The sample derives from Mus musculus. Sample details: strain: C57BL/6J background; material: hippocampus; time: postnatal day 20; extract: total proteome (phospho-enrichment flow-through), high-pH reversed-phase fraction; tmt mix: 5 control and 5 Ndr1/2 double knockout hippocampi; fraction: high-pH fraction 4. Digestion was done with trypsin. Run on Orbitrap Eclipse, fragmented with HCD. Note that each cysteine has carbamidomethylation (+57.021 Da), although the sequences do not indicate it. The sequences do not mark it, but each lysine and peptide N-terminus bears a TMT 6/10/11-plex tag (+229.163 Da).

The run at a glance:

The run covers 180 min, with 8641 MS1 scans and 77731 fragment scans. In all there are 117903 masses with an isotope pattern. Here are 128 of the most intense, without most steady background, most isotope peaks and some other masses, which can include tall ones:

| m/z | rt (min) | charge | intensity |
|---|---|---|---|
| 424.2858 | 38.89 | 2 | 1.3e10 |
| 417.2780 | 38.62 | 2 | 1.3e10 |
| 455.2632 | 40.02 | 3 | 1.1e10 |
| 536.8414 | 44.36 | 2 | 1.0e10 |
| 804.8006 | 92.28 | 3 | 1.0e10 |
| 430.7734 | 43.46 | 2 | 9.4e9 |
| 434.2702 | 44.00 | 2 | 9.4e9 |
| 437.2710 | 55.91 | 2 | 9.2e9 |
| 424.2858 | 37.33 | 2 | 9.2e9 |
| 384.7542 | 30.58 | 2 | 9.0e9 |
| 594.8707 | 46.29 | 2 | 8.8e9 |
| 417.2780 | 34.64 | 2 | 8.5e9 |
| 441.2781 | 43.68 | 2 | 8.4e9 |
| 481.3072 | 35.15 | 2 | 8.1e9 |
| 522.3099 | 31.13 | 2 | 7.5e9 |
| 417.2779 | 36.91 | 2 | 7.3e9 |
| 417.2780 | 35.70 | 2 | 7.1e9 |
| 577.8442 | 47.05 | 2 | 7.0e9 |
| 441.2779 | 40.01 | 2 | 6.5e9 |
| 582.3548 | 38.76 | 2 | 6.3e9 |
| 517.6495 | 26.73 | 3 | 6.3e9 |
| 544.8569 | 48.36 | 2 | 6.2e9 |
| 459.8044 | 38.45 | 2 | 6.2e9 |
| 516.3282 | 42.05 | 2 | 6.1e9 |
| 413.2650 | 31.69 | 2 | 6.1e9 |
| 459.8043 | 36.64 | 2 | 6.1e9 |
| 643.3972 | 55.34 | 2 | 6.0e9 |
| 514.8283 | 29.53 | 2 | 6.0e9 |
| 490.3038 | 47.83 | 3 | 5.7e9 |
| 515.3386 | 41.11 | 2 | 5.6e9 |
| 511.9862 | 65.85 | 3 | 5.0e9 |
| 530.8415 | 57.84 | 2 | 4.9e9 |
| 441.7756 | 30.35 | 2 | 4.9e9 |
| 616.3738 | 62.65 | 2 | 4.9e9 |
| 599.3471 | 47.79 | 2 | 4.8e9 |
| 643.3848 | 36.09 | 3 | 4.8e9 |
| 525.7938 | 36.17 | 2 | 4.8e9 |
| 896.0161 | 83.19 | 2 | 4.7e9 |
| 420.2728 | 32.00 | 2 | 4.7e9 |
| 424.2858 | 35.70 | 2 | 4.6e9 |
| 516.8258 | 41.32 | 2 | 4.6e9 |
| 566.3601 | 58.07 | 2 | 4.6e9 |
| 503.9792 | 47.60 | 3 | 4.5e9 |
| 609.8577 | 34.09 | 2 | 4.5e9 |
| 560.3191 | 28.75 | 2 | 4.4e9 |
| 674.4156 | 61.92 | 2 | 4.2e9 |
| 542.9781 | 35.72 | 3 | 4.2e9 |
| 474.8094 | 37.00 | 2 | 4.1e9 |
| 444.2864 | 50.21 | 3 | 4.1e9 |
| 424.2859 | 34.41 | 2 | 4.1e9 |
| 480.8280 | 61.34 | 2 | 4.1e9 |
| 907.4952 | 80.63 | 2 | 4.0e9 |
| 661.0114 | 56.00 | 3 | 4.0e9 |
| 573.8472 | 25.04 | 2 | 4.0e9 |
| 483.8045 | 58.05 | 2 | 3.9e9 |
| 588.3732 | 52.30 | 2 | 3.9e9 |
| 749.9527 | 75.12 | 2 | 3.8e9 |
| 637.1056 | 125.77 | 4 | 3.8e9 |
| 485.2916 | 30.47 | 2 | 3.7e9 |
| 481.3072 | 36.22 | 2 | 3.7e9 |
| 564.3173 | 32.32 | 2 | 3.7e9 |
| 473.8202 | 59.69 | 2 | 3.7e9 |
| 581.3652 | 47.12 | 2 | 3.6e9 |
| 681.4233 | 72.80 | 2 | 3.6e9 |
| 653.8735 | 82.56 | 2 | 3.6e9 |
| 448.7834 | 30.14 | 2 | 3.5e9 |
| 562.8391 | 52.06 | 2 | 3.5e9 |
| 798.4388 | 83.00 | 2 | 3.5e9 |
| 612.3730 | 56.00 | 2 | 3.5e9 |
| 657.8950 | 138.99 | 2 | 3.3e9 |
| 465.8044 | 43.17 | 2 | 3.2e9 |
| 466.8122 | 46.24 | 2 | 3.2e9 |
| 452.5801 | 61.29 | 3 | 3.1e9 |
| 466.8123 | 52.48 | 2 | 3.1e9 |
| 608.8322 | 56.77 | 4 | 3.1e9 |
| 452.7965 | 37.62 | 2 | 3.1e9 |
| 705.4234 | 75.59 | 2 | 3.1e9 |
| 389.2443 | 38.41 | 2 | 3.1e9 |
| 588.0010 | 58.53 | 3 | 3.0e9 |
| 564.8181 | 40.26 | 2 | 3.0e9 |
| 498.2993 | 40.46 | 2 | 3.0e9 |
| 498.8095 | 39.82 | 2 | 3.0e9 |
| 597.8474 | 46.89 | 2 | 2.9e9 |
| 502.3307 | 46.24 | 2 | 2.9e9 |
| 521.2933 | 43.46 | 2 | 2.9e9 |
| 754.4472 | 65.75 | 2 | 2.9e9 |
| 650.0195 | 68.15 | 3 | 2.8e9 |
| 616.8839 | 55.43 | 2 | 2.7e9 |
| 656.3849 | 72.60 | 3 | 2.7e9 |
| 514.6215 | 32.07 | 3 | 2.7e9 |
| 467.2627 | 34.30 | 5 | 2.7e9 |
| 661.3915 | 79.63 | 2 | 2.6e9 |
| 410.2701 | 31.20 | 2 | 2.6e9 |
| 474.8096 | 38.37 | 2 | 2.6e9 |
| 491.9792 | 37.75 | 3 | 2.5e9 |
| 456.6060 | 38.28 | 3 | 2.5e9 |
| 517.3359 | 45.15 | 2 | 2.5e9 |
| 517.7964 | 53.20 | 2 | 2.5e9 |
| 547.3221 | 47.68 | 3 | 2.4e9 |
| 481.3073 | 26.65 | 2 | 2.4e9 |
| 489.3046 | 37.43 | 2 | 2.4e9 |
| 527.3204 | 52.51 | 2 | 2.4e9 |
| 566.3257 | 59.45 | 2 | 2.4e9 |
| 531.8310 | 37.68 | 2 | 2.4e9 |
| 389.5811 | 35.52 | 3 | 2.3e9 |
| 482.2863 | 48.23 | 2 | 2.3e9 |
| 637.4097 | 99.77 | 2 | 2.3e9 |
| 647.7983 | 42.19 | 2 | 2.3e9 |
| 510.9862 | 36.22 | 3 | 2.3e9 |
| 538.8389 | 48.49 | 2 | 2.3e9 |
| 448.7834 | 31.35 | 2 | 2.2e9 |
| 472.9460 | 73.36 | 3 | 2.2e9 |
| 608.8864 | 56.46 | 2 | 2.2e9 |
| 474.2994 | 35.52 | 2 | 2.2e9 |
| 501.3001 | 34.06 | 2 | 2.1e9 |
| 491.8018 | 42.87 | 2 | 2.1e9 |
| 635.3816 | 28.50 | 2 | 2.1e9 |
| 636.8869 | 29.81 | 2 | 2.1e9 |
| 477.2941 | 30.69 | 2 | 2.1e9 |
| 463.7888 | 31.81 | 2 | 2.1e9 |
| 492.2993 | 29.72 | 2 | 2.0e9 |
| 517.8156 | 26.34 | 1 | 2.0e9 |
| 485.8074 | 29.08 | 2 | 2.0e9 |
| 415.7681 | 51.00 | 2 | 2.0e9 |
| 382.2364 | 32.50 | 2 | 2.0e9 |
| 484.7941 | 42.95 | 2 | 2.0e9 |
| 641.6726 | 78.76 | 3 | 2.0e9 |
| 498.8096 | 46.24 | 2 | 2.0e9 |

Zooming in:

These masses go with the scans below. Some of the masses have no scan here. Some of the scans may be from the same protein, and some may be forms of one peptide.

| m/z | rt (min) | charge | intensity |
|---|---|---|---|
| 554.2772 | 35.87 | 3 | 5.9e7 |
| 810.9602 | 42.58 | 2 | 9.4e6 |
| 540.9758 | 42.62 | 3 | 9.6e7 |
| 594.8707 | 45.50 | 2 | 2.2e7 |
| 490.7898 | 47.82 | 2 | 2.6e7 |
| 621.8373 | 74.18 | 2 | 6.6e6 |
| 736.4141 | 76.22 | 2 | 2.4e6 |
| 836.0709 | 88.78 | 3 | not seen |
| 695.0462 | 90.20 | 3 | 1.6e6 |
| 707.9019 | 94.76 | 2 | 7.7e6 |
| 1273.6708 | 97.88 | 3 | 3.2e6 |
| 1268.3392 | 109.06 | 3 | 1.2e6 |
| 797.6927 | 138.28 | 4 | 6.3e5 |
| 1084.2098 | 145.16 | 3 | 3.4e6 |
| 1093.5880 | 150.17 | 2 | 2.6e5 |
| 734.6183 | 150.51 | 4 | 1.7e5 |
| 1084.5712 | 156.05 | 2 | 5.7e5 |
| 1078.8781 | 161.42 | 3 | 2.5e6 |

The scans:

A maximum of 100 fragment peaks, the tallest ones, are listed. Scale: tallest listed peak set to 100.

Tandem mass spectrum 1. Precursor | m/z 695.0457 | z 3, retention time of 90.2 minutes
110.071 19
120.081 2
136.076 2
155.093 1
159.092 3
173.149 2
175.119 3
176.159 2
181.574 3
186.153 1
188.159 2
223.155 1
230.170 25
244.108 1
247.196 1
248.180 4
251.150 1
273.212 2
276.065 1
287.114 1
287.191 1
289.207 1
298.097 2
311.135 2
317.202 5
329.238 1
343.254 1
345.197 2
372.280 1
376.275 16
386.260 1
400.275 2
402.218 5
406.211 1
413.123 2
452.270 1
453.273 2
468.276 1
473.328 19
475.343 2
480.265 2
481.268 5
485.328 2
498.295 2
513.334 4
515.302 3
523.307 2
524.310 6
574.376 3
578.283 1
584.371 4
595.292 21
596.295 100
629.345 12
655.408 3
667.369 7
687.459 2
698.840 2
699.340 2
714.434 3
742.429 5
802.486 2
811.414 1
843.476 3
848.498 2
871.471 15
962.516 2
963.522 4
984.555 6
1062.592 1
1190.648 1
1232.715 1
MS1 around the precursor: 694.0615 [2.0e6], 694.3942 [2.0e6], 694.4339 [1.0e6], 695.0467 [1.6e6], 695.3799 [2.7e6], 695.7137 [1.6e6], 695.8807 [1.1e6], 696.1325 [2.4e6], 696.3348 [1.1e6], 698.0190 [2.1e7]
Interpreted peaks:
376.275  y1
473.328  y2
574.376  y3
687.459  y4
802.486  y5
962.516  y6
287.191  b1
402.218  b2
515.302  b3
629.345  b4
742.429  b5
871.471  b6
984.555  b7
698.840  b10++
714.434  a5
843.476  a6
413.123  internal-HCD
110.071  immonium H
230.170  whole tag
699.340  b10++ M+1
First choice: GDLNLELHCDLTPK
Posterior probability: 0.99

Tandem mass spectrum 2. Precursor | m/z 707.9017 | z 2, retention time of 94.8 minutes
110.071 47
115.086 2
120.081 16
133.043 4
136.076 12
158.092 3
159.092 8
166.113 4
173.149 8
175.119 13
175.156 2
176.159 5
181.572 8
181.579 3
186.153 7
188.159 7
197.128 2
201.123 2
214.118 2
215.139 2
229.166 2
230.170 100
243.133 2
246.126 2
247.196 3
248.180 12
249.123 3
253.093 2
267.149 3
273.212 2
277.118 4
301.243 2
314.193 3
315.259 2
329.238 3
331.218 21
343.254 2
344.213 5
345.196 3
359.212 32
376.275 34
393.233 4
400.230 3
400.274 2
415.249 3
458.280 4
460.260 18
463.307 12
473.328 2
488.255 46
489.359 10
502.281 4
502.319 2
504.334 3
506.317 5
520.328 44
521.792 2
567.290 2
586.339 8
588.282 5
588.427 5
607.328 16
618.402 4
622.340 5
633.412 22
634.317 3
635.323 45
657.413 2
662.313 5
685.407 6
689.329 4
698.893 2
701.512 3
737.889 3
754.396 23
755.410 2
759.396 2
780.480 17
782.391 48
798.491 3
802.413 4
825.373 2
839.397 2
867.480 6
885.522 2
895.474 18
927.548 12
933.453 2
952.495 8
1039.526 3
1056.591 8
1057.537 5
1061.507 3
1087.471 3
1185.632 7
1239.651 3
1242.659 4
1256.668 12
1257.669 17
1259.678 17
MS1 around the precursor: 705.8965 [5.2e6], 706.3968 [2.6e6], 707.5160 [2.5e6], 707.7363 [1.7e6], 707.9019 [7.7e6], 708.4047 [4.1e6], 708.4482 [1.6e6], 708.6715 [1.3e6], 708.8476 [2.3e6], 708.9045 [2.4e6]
Interpreted peaks:
376.275  y1
463.307  y2
520.328  y3
633.412  y4
780.480  y5
927.548  y6
1056.591  y7
359.212  b1
488.255  b2
635.323  b3
782.391  b4
895.474  b5
952.495  b6
1039.526  b7
502.319  y3-H2O
331.218  a1
460.260  a2
607.328  a3
754.396  a4
867.480  a5
698.893  prec-H2O++
249.123  internal-EF-CO
277.118  internal-EF
120.081  immonium F
230.170  whole tag
First choice: EEFFIGSK
Posterior probability: 0.99

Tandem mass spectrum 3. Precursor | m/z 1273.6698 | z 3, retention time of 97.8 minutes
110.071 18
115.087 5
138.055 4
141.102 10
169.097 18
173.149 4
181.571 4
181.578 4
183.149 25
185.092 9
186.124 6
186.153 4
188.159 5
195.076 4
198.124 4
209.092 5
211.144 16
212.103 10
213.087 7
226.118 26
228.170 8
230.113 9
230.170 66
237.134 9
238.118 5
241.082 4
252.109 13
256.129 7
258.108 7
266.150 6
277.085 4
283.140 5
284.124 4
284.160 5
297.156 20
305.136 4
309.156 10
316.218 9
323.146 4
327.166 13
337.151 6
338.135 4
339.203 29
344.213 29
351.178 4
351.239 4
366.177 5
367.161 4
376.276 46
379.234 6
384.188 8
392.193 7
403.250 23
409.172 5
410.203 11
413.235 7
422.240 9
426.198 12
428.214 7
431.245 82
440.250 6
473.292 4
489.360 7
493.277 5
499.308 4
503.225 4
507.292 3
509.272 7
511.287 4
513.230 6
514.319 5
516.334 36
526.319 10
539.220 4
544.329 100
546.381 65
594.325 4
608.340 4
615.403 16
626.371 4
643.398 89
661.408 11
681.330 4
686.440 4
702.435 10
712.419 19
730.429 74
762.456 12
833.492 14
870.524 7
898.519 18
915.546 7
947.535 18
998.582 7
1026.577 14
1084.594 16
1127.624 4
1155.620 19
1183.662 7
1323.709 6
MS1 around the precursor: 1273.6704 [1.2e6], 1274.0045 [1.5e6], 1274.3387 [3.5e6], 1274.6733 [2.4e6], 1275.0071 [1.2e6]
Interpreted peaks:
376.276  y1
489.360  y2
546.381  y3
661.408  y4
762.456  y5
833.492  y6
947.535  y7
1084.594  y8
1183.662  y9
344.213  b1
431.245  b2
544.329  b3
643.398  b4
730.429  b5
898.519  b7
1026.577  b8
1155.620  b9
1323.709  b11
413.235  b2-H2O
526.319  b3-H2O
626.371  b4-NH3
712.419  b5-H2O
316.218  a1
403.250  a2
516.334  a3
615.403  a4
702.435  a5
870.524  a7
998.582  a8
1127.624  a9
141.102  internal-PA-CO
169.097  internal-PA
183.149  internal-PL-CO
185.092  internal-SP
198.124  internal-PQ-CO
211.144  internal-PL
212.103  internal-QT-H2O
226.118  internal-PQ
230.113  internal-QT
237.134  internal-VH
238.118  internal-SPA-H2O
252.109  internal-HN
256.129  internal-SPA
258.108  internal-QE
266.150  internal-PAP
277.085  internal-M[+15.9949]E
284.160  internal-VSP
297.156  internal-PAQ
309.156  internal-PQT-H2O
323.146  internal-HNA
327.166  internal-PQT
339.203  internal-PLQ
351.178  internal-VHN
379.234  internal-PAPL
384.188  internal-SPAQ
426.198  internal-PAQE
428.214  internal-PQTT
440.250  internal-PLQT
507.292  internal-PAPLQ
511.287  internal-PLQTA
608.340  internal-PAPLQT
110.071  immonium H
230.170  whole tag
First choice: NSLVSPAQEPAPLQTAM[+15.9949]EPQTTVVHNATDGIK
Posterior probability: 0.99

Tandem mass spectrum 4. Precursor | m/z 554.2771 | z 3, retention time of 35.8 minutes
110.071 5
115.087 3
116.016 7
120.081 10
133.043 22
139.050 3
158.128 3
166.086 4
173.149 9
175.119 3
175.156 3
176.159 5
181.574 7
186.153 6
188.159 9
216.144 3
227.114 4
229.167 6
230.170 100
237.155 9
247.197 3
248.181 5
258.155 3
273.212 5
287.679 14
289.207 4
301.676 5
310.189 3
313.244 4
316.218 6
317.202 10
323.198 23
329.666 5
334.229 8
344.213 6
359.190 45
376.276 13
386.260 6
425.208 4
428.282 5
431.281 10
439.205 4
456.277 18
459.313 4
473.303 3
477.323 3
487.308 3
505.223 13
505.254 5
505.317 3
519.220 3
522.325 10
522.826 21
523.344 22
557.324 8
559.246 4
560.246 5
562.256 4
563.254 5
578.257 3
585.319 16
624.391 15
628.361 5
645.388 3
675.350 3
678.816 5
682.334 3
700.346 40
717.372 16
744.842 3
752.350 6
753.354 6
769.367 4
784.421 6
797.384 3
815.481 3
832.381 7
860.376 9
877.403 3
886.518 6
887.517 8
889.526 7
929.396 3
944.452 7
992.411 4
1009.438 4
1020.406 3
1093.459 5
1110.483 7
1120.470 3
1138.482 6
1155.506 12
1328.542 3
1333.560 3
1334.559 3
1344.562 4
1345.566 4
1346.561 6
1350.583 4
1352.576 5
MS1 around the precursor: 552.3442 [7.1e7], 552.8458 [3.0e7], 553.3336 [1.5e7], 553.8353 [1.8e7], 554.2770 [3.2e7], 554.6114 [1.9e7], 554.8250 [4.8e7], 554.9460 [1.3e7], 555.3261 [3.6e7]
Interpreted peaks:
166.086  y1
523.344  y2
624.391  y3
784.421  y4
944.452  y5
317.202  b1
473.303  b2
237.155  b2++
301.676  b3++
717.372  b4
359.190  b4++
877.403  b5
439.205  b5++
519.220  b6++
1138.482  b7
456.277  b2-NH3
585.319  b3-NH3
700.346  b4-NH3
860.376  b5-NH3
1020.406  b6-NH3
1120.470  b7-H2O
289.207  a1
1110.483  a7
120.081  immonium F
133.043  immonium C(cam)
230.170  whole tag
First choice: SREDCCTKF
Posterior probability: 0.99

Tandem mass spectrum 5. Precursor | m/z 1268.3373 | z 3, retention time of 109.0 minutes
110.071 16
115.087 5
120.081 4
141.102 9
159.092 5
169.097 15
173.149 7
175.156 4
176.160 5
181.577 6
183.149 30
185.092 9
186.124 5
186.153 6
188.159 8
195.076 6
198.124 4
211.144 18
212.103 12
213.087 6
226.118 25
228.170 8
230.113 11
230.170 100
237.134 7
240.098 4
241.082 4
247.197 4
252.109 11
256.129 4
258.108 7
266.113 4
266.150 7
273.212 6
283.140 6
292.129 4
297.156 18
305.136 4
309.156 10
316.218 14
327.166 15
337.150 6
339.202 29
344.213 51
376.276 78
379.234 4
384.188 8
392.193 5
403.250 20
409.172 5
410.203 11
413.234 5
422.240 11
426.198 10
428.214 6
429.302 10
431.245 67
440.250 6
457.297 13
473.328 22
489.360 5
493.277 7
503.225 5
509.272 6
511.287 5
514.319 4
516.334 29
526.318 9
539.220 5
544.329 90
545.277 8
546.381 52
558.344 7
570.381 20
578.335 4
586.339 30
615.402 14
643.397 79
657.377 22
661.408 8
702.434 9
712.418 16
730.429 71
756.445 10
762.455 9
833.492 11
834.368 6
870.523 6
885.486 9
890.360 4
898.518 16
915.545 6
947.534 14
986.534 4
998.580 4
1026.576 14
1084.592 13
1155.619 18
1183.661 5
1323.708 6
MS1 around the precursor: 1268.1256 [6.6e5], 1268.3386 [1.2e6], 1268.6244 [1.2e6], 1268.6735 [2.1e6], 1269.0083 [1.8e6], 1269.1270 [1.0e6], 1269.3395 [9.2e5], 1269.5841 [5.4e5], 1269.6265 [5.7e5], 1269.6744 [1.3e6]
Compared with scan 3, the neutral mass is about 16.00 Da lighter. Shared peaks include scan 3's y2, y3, y4, y5, y6, y7, y8 and y9.
Interpreted peaks:
376.276  y1
489.360  y2
546.381  y3
661.408  y4
762.455  y5
833.492  y6
947.534  y7
1084.592  y8
1183.661  y9
344.213  b1
431.245  b2
544.329  b3
643.397  b4
730.429  b5
898.518  b7
1026.576  b8
1155.619  b9
1323.708  b11
413.234  b2-H2O
526.318  b3-H2O
712.418  b5-H2O
316.218  a1
403.250  a2
516.334  a3
615.402  a4
702.434  a5
870.523  a7
998.580  a8
141.102  internal-PA-CO
169.097  internal-PA
183.149  internal-PL-CO
185.092  internal-SP
198.124  internal-PQ-CO
211.144  internal-PL
212.103  internal-QT-H2O
226.118  internal-PQ
230.113  internal-QT
237.134  internal-VH
240.098  internal-QE-H2O
252.109  internal-HN
256.129  internal-SPA
258.108  internal-QE
266.150  internal-PAP
297.156  internal-PAQ
309.156  internal-PQT-H2O
327.166  internal-PQT
339.202  internal-PLQ
379.234  internal-PAPL
384.188  internal-SPAQ
426.198  internal-PAQE
428.214  internal-PQTT
440.250  internal-PLQT
511.287  internal-PLQTA
110.071  immonium H
230.170  whole tag
First choice: NSLVSPAQEPAPLQTAMEPQTTVVHNATDGIK
Posterior probability: 0.99

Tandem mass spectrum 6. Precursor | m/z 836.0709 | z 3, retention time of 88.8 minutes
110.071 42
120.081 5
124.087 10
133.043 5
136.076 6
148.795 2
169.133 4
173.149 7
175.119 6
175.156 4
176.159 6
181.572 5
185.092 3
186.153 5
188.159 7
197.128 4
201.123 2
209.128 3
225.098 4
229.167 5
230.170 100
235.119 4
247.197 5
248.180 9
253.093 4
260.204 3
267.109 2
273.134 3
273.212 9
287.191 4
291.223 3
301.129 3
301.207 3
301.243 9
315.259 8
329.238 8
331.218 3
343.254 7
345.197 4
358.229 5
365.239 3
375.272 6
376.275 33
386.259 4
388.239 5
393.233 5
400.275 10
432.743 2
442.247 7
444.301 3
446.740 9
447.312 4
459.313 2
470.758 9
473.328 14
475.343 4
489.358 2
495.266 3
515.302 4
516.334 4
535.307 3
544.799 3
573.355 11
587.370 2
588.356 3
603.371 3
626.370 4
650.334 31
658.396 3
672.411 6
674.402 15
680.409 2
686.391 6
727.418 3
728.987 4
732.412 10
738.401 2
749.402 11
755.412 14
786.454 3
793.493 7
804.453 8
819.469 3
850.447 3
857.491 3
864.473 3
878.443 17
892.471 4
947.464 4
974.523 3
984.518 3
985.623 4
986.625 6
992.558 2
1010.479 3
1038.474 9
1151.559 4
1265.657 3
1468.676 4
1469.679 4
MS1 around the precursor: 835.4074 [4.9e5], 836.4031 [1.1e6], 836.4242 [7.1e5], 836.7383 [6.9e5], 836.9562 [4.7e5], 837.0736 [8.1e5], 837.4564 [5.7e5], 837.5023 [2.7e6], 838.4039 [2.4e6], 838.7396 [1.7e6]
Interpreted peaks:
376.275  y1
738.401  y5
287.191  b1
388.239  b2
535.307  b3
650.334  b4
749.402  b5
878.443  b6
1038.474  b7
1151.559  b8
1468.676  b11
459.313  y2-CH4SO
516.334  y3-CH4SO
573.355  y4-CH4SO
674.402  y5-CH4SO
974.523  y7-CH4SO
850.447  a6
1010.479  a7
110.071  immonium H
120.081  immonium F
133.043  immonium C(cam)
136.076  immonium Y
230.170  whole tag
1469.679  b11 M+1
First choice: GTFDVECLTTDHYTGGM[+15.9949]K
Posterior probability: 0.99

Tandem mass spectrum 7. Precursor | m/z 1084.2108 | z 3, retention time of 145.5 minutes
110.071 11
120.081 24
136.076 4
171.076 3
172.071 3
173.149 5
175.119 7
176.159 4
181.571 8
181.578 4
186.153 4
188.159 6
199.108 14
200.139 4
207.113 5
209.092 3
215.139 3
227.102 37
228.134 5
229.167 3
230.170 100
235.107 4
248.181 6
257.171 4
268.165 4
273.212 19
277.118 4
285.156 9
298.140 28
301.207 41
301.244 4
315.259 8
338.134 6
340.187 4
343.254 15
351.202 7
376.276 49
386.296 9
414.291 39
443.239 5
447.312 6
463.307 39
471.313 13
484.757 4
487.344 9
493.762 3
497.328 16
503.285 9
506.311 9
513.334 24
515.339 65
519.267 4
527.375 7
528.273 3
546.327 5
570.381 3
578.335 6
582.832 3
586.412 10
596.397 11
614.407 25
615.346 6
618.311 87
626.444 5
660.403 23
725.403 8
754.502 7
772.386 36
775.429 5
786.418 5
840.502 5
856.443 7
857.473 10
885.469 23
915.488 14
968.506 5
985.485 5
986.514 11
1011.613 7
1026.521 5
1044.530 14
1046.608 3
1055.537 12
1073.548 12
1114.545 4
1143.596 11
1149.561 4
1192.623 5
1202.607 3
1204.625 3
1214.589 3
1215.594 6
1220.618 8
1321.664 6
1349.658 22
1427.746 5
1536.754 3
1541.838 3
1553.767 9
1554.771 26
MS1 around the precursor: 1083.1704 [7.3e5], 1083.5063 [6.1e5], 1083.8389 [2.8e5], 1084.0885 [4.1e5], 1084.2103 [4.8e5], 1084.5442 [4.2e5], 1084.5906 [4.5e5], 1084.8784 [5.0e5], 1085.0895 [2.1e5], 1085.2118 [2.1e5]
Interpreted peaks:
376.276  y1
513.334  y2
257.171  y2++
660.403  y3
775.429  y4
343.254  b1
503.285  b2
618.311  b3
772.386  b5
885.469  b6
986.514  b7
1073.548  b8
1220.618  b9
1349.658  b10
915.488  y6-CH4SO
1044.530  y7-CH4SO
1143.596  y8-CH4SO
1427.746  y11-CH4SO
968.506  b7-H2O
1055.537  b8-H2O
1202.607  b9-H2O
315.259  a1
857.473  a6
1192.623  a9
1321.664  a10
268.165  internal-PGL
285.156  internal-LGN
298.140  internal-PEA
110.071  immonium H
120.081  immonium F
230.170  whole tag
First choice: ICDPGLTSFEPEALGNLVEGM[+15.9949]DFHK
Posterior probability: 0.99

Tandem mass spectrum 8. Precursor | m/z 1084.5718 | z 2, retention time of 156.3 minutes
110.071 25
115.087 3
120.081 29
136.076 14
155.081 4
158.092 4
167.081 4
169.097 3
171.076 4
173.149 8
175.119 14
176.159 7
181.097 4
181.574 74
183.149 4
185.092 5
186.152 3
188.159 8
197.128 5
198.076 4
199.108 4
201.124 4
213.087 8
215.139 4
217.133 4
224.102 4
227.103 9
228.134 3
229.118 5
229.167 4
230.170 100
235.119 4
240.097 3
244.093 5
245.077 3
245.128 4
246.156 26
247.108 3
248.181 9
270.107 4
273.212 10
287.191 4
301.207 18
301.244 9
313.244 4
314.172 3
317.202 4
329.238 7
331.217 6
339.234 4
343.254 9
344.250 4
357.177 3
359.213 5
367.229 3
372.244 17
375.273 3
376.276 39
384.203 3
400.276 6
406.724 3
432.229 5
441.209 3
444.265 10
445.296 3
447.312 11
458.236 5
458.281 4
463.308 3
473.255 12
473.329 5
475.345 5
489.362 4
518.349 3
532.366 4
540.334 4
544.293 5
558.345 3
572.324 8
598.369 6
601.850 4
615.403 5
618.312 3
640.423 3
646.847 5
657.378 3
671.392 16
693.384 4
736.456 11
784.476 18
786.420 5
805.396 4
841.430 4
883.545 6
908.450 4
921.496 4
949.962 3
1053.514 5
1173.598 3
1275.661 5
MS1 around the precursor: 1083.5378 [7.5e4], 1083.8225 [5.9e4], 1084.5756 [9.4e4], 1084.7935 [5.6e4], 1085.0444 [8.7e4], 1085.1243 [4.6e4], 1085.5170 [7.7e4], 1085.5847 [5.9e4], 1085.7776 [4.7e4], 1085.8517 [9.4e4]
Interpreted peaks: -
First choice: not identified

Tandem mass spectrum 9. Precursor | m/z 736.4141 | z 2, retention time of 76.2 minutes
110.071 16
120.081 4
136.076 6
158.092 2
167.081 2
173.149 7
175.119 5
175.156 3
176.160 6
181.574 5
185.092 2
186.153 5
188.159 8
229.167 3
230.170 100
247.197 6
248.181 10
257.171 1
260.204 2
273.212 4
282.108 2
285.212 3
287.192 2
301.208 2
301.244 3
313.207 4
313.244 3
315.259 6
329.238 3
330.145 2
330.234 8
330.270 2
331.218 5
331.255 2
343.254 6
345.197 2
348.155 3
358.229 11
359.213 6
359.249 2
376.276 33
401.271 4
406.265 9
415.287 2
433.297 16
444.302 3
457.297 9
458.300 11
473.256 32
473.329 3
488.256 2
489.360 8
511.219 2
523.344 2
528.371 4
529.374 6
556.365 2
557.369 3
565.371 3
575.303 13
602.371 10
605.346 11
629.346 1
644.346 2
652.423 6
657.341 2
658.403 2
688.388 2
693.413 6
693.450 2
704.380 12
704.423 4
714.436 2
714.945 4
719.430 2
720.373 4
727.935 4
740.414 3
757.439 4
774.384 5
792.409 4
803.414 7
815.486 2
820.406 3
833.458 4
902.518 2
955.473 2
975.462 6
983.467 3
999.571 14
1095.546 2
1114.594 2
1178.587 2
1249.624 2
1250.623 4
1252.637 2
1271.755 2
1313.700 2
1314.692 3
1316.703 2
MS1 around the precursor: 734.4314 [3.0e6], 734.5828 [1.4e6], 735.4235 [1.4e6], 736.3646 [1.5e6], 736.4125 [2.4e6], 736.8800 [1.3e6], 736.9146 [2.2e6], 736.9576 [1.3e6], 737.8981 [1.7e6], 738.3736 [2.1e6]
Interpreted peaks:
376.276  y1
489.360  y2
652.423  y3
815.486  y4
902.518  y5
999.571  y6
1114.594  y7
358.229  b1
473.256  b2
657.341  b4
820.406  b5
983.467  b6
359.249  y1-NH3
330.234  a1
629.346  a4
792.409  a5
955.473  a6
330.145  internal-PSY-H2O
348.155  internal-PSY
511.219  internal-PSYY
136.076  immonium Y
230.170  whole tag
First choice: QDPSYYLK
Posterior probability: 0.99

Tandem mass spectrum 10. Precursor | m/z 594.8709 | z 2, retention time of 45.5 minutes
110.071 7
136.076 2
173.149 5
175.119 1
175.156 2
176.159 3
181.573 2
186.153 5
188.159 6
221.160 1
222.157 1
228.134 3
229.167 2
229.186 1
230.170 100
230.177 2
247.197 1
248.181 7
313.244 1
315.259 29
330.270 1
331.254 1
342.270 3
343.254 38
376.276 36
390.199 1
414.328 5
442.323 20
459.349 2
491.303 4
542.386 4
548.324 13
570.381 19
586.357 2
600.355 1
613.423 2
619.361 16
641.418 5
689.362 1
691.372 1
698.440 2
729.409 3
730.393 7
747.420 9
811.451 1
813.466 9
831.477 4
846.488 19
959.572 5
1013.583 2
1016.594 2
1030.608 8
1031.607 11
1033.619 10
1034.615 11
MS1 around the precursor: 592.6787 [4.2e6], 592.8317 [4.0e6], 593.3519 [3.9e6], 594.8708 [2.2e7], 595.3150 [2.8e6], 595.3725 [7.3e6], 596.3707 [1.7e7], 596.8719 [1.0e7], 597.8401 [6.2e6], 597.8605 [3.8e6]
Interpreted peaks:
376.276  y1
491.303  y2
548.324  y3
619.361  y4
747.420  y5
846.488  y6
343.254  b1
442.323  b2
570.381  b3
641.418  b4
698.440  b5
813.466  b6
729.409  y5-H2O
730.393  y5-NH3
315.259  a1
414.328  a2
542.386  a3
613.423  a4
586.357  prec-NH3++
228.134  internal-VQ
230.170  whole tag
First choice: IVQAGDK
Posterior probability: 0.99

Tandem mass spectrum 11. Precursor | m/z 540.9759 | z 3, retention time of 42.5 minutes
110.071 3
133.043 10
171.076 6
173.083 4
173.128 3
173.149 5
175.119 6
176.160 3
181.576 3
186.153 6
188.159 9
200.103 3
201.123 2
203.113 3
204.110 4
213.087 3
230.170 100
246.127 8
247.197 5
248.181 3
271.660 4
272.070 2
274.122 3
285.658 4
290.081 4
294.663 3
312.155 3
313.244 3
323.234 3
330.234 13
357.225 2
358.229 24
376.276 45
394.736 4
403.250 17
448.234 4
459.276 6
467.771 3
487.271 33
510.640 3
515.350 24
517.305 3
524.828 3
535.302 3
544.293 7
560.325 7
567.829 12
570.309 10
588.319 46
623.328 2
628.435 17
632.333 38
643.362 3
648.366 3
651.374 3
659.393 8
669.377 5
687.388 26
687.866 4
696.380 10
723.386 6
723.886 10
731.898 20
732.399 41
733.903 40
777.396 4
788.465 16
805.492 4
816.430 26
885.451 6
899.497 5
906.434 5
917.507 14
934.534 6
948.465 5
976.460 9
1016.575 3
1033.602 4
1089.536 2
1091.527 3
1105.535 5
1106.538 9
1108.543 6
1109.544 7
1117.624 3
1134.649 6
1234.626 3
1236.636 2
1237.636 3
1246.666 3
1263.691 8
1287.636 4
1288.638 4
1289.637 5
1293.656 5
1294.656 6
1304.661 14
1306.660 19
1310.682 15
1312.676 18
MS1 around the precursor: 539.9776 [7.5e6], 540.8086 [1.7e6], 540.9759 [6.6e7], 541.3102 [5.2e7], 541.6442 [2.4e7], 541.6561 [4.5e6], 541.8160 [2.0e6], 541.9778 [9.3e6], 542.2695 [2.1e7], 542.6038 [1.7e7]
Interpreted peaks:
376.276  y1
323.234  y3++
805.492  y4
403.250  y4++
934.534  y5
467.771  y5++
1033.602  y6
517.305  y6++
1134.649  y7
567.829  y7++
1263.691  y8
358.229  b1
487.271  b2
588.319  b3
687.388  b4
816.430  b5
976.460  b6
1089.536  b7
623.328  b8++
515.350  y2-NH3
628.435  y3-NH3
788.465  y4-NH3
394.736  y4-NH3++
917.507  y5-NH3
1016.575  y6-NH3
1117.624  y7-NH3
1246.666  y8-NH3
570.309  b3-H2O
669.377  b4-H2O
330.234  a1
459.276  a2
560.325  a3
659.393  a4
948.465  a6
535.302  prec-NH3+++
173.128  internal-TV-CO
201.123  internal-TV
246.127  internal-CL-CO
272.070  internal-EC-H2O
274.122  internal-CL
290.081  internal-EC
133.043  immonium C(cam)
230.170  whole tag
First choice: QETVECLRK
Posterior probability: 0.99

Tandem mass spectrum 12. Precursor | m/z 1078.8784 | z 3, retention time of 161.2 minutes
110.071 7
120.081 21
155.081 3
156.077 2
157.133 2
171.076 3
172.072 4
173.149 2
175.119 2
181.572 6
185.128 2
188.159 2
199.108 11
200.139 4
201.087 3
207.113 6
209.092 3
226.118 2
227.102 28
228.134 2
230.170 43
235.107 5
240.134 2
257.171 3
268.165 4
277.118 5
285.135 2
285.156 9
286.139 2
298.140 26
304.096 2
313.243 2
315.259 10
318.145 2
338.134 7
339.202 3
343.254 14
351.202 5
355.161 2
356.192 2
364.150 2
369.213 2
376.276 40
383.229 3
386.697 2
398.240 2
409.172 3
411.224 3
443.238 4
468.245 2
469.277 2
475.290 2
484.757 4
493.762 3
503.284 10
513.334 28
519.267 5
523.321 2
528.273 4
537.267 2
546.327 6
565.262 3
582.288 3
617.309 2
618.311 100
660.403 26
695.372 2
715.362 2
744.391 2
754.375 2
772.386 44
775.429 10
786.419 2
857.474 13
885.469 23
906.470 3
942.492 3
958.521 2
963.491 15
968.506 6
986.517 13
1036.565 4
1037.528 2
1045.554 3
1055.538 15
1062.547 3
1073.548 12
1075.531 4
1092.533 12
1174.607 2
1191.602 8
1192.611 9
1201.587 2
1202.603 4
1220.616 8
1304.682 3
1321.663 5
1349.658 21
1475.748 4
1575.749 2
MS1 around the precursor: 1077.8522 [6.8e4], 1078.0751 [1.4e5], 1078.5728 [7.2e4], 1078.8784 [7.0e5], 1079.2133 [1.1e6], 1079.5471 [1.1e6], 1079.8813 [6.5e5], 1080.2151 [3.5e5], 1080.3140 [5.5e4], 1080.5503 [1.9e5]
Against scan 7, the neutral mass is about 16.00 Da lighter. Recurring here: scan 7's b8, b9, b10, y1, y2, y2++, y3 and y4.
Interpreted peaks:
376.276  y1
513.334  y2
257.171  y2++
660.403  y3
775.429  y4
906.470  y5
963.491  y6
1092.533  y7
1191.602  y8
1304.682  y9
1475.748  y11
343.254  b1
503.284  b2
618.311  b3
715.362  b4
772.386  b5
885.469  b6
986.517  b7
1073.548  b8
1220.616  b9
1349.658  b10
1575.749  b12
754.375  b5-H2O
968.506  b7-H2O
1055.538  b8-H2O
1202.603  b9-H2O
315.259  a1
475.290  a2
744.391  a5
857.474  a6
958.521  a7
1045.554  a8
1321.663  a10
155.081  internal-PG
157.133  internal-AL-CO
172.072  internal-GN
185.128  internal-AL
199.108  internal-EP-CO
200.139  internal-NL-CO
201.087  internal-EA
207.113  internal-SF-CO
209.092  internal-EP-H2O
227.102  internal-EP
228.134  internal-NL
235.107  internal-SF
268.165  internal-PGL
277.118  internal-FE
285.135  internal-FH
285.156  internal-LGN
286.139  internal-VEG
298.140  internal-PEA
304.096  internal-GMD
356.192  internal-ALGN
364.150  internal-SFE
369.213  internal-PGLT
398.240  internal-LGNL
411.224  internal-PEAL
468.245  internal-PEALG
582.288  internal-PEALGN
110.071  immonium H
120.081  immonium F
230.170  whole tag
1192.611  y8 M+1
First choice: ICDPGLTSFEPEALGNLVEGMDFHK
Posterior probability: 0.99

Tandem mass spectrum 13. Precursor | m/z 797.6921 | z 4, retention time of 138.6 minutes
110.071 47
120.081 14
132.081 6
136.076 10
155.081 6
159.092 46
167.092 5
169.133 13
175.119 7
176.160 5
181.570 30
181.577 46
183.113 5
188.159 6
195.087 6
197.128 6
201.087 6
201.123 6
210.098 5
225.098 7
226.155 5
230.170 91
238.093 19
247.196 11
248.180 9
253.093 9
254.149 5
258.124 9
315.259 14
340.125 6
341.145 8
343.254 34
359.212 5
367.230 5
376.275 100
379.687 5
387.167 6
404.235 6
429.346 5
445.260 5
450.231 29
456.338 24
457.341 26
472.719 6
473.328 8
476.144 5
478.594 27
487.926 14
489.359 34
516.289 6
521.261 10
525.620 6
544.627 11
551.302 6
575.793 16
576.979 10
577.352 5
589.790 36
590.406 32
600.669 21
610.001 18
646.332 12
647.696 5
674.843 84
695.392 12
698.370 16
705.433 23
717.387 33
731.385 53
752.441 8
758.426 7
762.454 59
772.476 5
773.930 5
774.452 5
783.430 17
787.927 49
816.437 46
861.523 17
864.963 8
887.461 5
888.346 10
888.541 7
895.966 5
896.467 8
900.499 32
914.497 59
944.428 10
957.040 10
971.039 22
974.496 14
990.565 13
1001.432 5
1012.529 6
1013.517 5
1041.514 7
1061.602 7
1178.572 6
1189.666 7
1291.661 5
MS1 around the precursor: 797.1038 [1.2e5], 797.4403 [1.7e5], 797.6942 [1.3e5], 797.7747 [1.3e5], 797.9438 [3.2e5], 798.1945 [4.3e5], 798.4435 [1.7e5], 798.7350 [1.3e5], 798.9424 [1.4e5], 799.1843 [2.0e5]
Interpreted peaks:
376.275  y1
489.359  y2
590.406  y3
705.433  y4
762.454  y5
861.523  y6
990.565  y7
1061.602  y8
783.430  b5
1041.514  b7
521.261  b7++
1178.572  b8
589.790  b8++
1291.661  b9
646.332  b9++
674.843  b10++
450.231  b10+++
731.385  b11++
487.926  b11+++
787.927  b12++
525.620  b12+++
816.437  b13++
544.627  b13+++
864.963  b14++
576.979  b14+++
914.497  b15++
610.001  b15+++
971.039  b16++
647.696  b16+++
1013.517  a7
155.081  internal-GP
169.133  internal-PV-CO
197.128  internal-PV
201.087  internal-AE
254.149  internal-GPV
258.124  internal-WA
367.230  internal-LGPV
387.167  internal-WAE
110.071  immonium H
159.092  immonium W
230.170  whole tag
First choice: QRGPDEEHLGILGPVIWAEVGDTIK
Posterior probability: 0.99

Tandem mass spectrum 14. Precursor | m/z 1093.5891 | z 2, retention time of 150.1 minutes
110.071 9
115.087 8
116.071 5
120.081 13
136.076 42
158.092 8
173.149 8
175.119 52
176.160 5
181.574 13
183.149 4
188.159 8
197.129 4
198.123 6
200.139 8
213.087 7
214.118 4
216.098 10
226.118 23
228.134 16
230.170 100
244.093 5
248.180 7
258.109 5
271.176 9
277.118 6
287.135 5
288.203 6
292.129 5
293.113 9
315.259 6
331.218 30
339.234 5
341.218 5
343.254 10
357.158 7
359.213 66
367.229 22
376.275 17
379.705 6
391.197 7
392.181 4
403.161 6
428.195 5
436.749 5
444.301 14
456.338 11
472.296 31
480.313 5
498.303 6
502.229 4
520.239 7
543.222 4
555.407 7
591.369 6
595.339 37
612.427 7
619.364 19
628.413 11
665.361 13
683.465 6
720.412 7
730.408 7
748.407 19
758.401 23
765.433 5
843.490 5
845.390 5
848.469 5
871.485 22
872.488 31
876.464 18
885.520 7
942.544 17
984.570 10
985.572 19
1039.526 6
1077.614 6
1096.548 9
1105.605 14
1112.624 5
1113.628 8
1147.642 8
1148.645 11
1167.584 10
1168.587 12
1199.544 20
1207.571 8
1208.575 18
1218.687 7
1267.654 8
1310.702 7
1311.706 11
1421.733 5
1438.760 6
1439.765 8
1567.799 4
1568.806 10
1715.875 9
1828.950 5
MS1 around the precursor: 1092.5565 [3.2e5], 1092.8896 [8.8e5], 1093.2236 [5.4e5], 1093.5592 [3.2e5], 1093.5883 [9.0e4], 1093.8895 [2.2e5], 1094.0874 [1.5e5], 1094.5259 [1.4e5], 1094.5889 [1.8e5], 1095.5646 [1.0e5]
Interpreted peaks:
175.119  y1
288.203  y2
628.413  y5
1147.642  y10
1310.702  y11
1438.760  y12
1567.799  y13
359.213  b1
472.296  b2
619.364  b3
748.407  b4
876.464  b5
1039.526  b6
1096.548  b7
1167.584  b8
158.092  y1-NH3
271.176  y2-NH3
498.303  y4-NH3
1421.733  y12-NH3
331.218  a1
444.301  a2
591.369  a3
720.412  a4
848.469  a5
228.134  internal-GAV
292.129  internal-YGA
341.218  internal-INI
391.197  internal-YGAV
392.181  internal-VYE
520.239  internal-YEIN
120.081  immonium F
136.076  immonium Y
230.170  whole tag
1168.587  b8 M+1
1311.706  y11 M+1
1439.765  y12 M+1
First choice: ELFEQYGAVYEINILR
Posterior probability: 0.99
Likely interfering peptide: HLDYLIQATNETNVNIPQMADTLFER/3 at m/z 1092.56, with b2 480.313, b3 595.339, y5 665.361, b4 758.401, b5 871.485, b6 984.570, b7 1112.624, y10 1207.571

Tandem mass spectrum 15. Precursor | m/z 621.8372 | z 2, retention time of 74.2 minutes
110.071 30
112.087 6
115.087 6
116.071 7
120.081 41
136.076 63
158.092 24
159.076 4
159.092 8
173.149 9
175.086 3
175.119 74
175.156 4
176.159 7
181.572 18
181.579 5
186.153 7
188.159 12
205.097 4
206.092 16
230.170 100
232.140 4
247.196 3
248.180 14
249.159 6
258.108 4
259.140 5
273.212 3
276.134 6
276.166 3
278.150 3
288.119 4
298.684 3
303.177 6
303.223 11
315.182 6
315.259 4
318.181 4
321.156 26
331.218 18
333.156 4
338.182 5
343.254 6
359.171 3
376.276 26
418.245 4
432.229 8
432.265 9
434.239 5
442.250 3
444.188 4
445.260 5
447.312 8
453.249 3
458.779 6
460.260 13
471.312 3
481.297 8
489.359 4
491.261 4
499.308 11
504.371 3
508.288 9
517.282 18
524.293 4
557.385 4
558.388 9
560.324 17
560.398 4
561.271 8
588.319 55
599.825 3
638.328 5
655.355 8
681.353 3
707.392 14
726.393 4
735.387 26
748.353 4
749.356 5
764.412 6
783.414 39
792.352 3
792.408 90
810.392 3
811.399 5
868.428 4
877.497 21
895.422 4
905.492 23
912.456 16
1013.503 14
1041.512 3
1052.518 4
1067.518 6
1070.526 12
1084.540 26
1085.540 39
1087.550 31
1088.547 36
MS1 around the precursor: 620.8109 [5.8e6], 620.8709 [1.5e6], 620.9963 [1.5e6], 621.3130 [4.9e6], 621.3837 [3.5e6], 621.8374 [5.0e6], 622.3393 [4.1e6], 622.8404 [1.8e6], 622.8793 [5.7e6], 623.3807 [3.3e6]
Interpreted peaks:
175.119  y1
338.182  y2
508.288  y4
655.355  y5
726.393  y6
783.414  y7
912.456  y8
331.218  b1
460.260  b2
517.282  b3
588.319  b4
735.387  b5
792.408  b6
905.492  b7
158.092  y1-NH3
321.156  y2-NH3
434.239  y3-NH3
491.261  y4-NH3
638.328  y5-NH3
895.422  y8-NH3
442.250  b2-H2O
303.223  a1
432.265  a2
560.324  a4
707.392  a5
764.412  a6
877.497  a7
205.097  internal-FG
258.108  internal-EGA
276.134  internal-GAF
318.181  internal-FGL
333.156  internal-GAFG
112.087  immonium R-NH3
120.081  immonium F
136.076  immonium Y
230.170  whole tag
First choice: TEGAFGLYR
Posterior probability: 0.99

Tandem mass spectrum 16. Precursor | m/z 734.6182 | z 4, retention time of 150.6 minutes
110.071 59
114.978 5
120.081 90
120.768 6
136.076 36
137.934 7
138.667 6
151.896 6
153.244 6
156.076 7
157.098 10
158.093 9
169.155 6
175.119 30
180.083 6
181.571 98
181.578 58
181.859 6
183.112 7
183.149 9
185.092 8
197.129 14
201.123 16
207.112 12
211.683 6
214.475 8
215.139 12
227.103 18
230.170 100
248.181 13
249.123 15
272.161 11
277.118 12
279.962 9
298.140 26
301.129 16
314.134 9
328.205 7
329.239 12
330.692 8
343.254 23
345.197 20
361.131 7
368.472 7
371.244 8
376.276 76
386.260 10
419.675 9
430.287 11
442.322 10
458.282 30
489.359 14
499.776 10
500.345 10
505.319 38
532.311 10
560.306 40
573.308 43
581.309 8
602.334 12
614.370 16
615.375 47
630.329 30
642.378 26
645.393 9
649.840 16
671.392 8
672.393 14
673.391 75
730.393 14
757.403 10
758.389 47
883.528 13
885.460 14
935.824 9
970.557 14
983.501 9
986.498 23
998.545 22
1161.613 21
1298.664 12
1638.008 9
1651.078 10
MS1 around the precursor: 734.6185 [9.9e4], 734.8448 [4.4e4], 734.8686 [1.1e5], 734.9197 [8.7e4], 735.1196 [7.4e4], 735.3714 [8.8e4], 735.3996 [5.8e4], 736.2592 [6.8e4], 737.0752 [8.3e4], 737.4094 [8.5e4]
Interpreted peaks:
376.276  y1
505.319  y2
642.378  y3
757.403  y4
885.460  y5
998.545  y6
499.776  y6++
1161.613  y7
581.309  y7++
1298.664  y8
649.840  y8++
345.197  b1
458.282  b2
573.308  b3
630.329  b4
758.389  b5
986.498  b7
430.287  a2
602.334  a4
730.393  a5
110.071  immonium H
120.081  immonium F
136.076  immonium Y
230.170  whole tag
First choice: DLDGQLDFEEFVHYLQDHEK
Posterior probability: 0.99

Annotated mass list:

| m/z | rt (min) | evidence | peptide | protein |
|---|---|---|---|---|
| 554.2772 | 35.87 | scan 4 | SREDCCTKF | Gpm6b |
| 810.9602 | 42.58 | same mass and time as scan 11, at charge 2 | QETVECLRK | Camk2g |
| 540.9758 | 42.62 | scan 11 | QETVECLRK | Camk2g |
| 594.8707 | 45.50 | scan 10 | IVQAGDK | Slc25a25 |
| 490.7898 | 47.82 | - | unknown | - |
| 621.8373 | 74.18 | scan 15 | TEGAFGLYR | Slc25a25 |
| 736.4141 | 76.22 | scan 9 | QDPSYYLK | Ppil2 |
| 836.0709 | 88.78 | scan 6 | GTFDVECLTTDHYTGGM[+15.9949]K | Cp |
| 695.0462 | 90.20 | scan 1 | GDLNLELHCDLTPK | Ppil2 |
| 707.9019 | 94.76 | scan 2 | EEFFIGSK | Cp |
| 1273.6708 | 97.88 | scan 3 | NSLVSPAQEPAPLQTAM[+15.9949]EPQTTVVHNATDGIK | Camk2g |
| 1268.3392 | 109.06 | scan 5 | NSLVSPAQEPAPLQTAMEPQTTVVHNATDGIK | Camk2g |
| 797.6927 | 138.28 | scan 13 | QRGPDEEHLGILGPVIWAEVGDTIK | Cp |
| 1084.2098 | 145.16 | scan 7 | ICDPGLTSFEPEALGNLVEGM[+15.9949]DFHK | Camk2g |
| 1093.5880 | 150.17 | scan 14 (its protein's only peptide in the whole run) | ELFEQYGAVYEINILR | Celf1 (rests on one peptide) |
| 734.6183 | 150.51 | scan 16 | DLDGQLDFEEFVHYLQDHEK | Slc25a25 |
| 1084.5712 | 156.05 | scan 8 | unknown | - |
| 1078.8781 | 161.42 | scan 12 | ICDPGLTSFEPEALGNLVEGMDFHK | Camk2g |

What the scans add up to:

- Scans 1 and 9: 2 peptides of RING-type E3 ubiquitin-protein ligase PPIL2 (Ppil2, Q9D787). These scans cover residues 191-198 and 289-302 of its 521 residues.
- Scans 2, 6 and 13: 3 peptides of Ceruloplasmin (Cp, Q61147). These scans cover residues 437-461, 688-705 and 766-773 of its 1061 residues.
- Scans 3, 5, 7, 11 and 12: 3 peptides of Calcium/calmodulin-dependent protein kinase type II subunit gamma (Camk2g, Q923T9). These scans cover residues 285-293, 348-379 and 423-447 of its 529 residues.
- Scans 10, 15 and 16: 3 peptides of Mitochondrial adenyl nucleotide antiporter SLC25A25 (Slc25a25, A2ASZ8). These scans cover residues 55-81 and 429-437 of its 469 residues.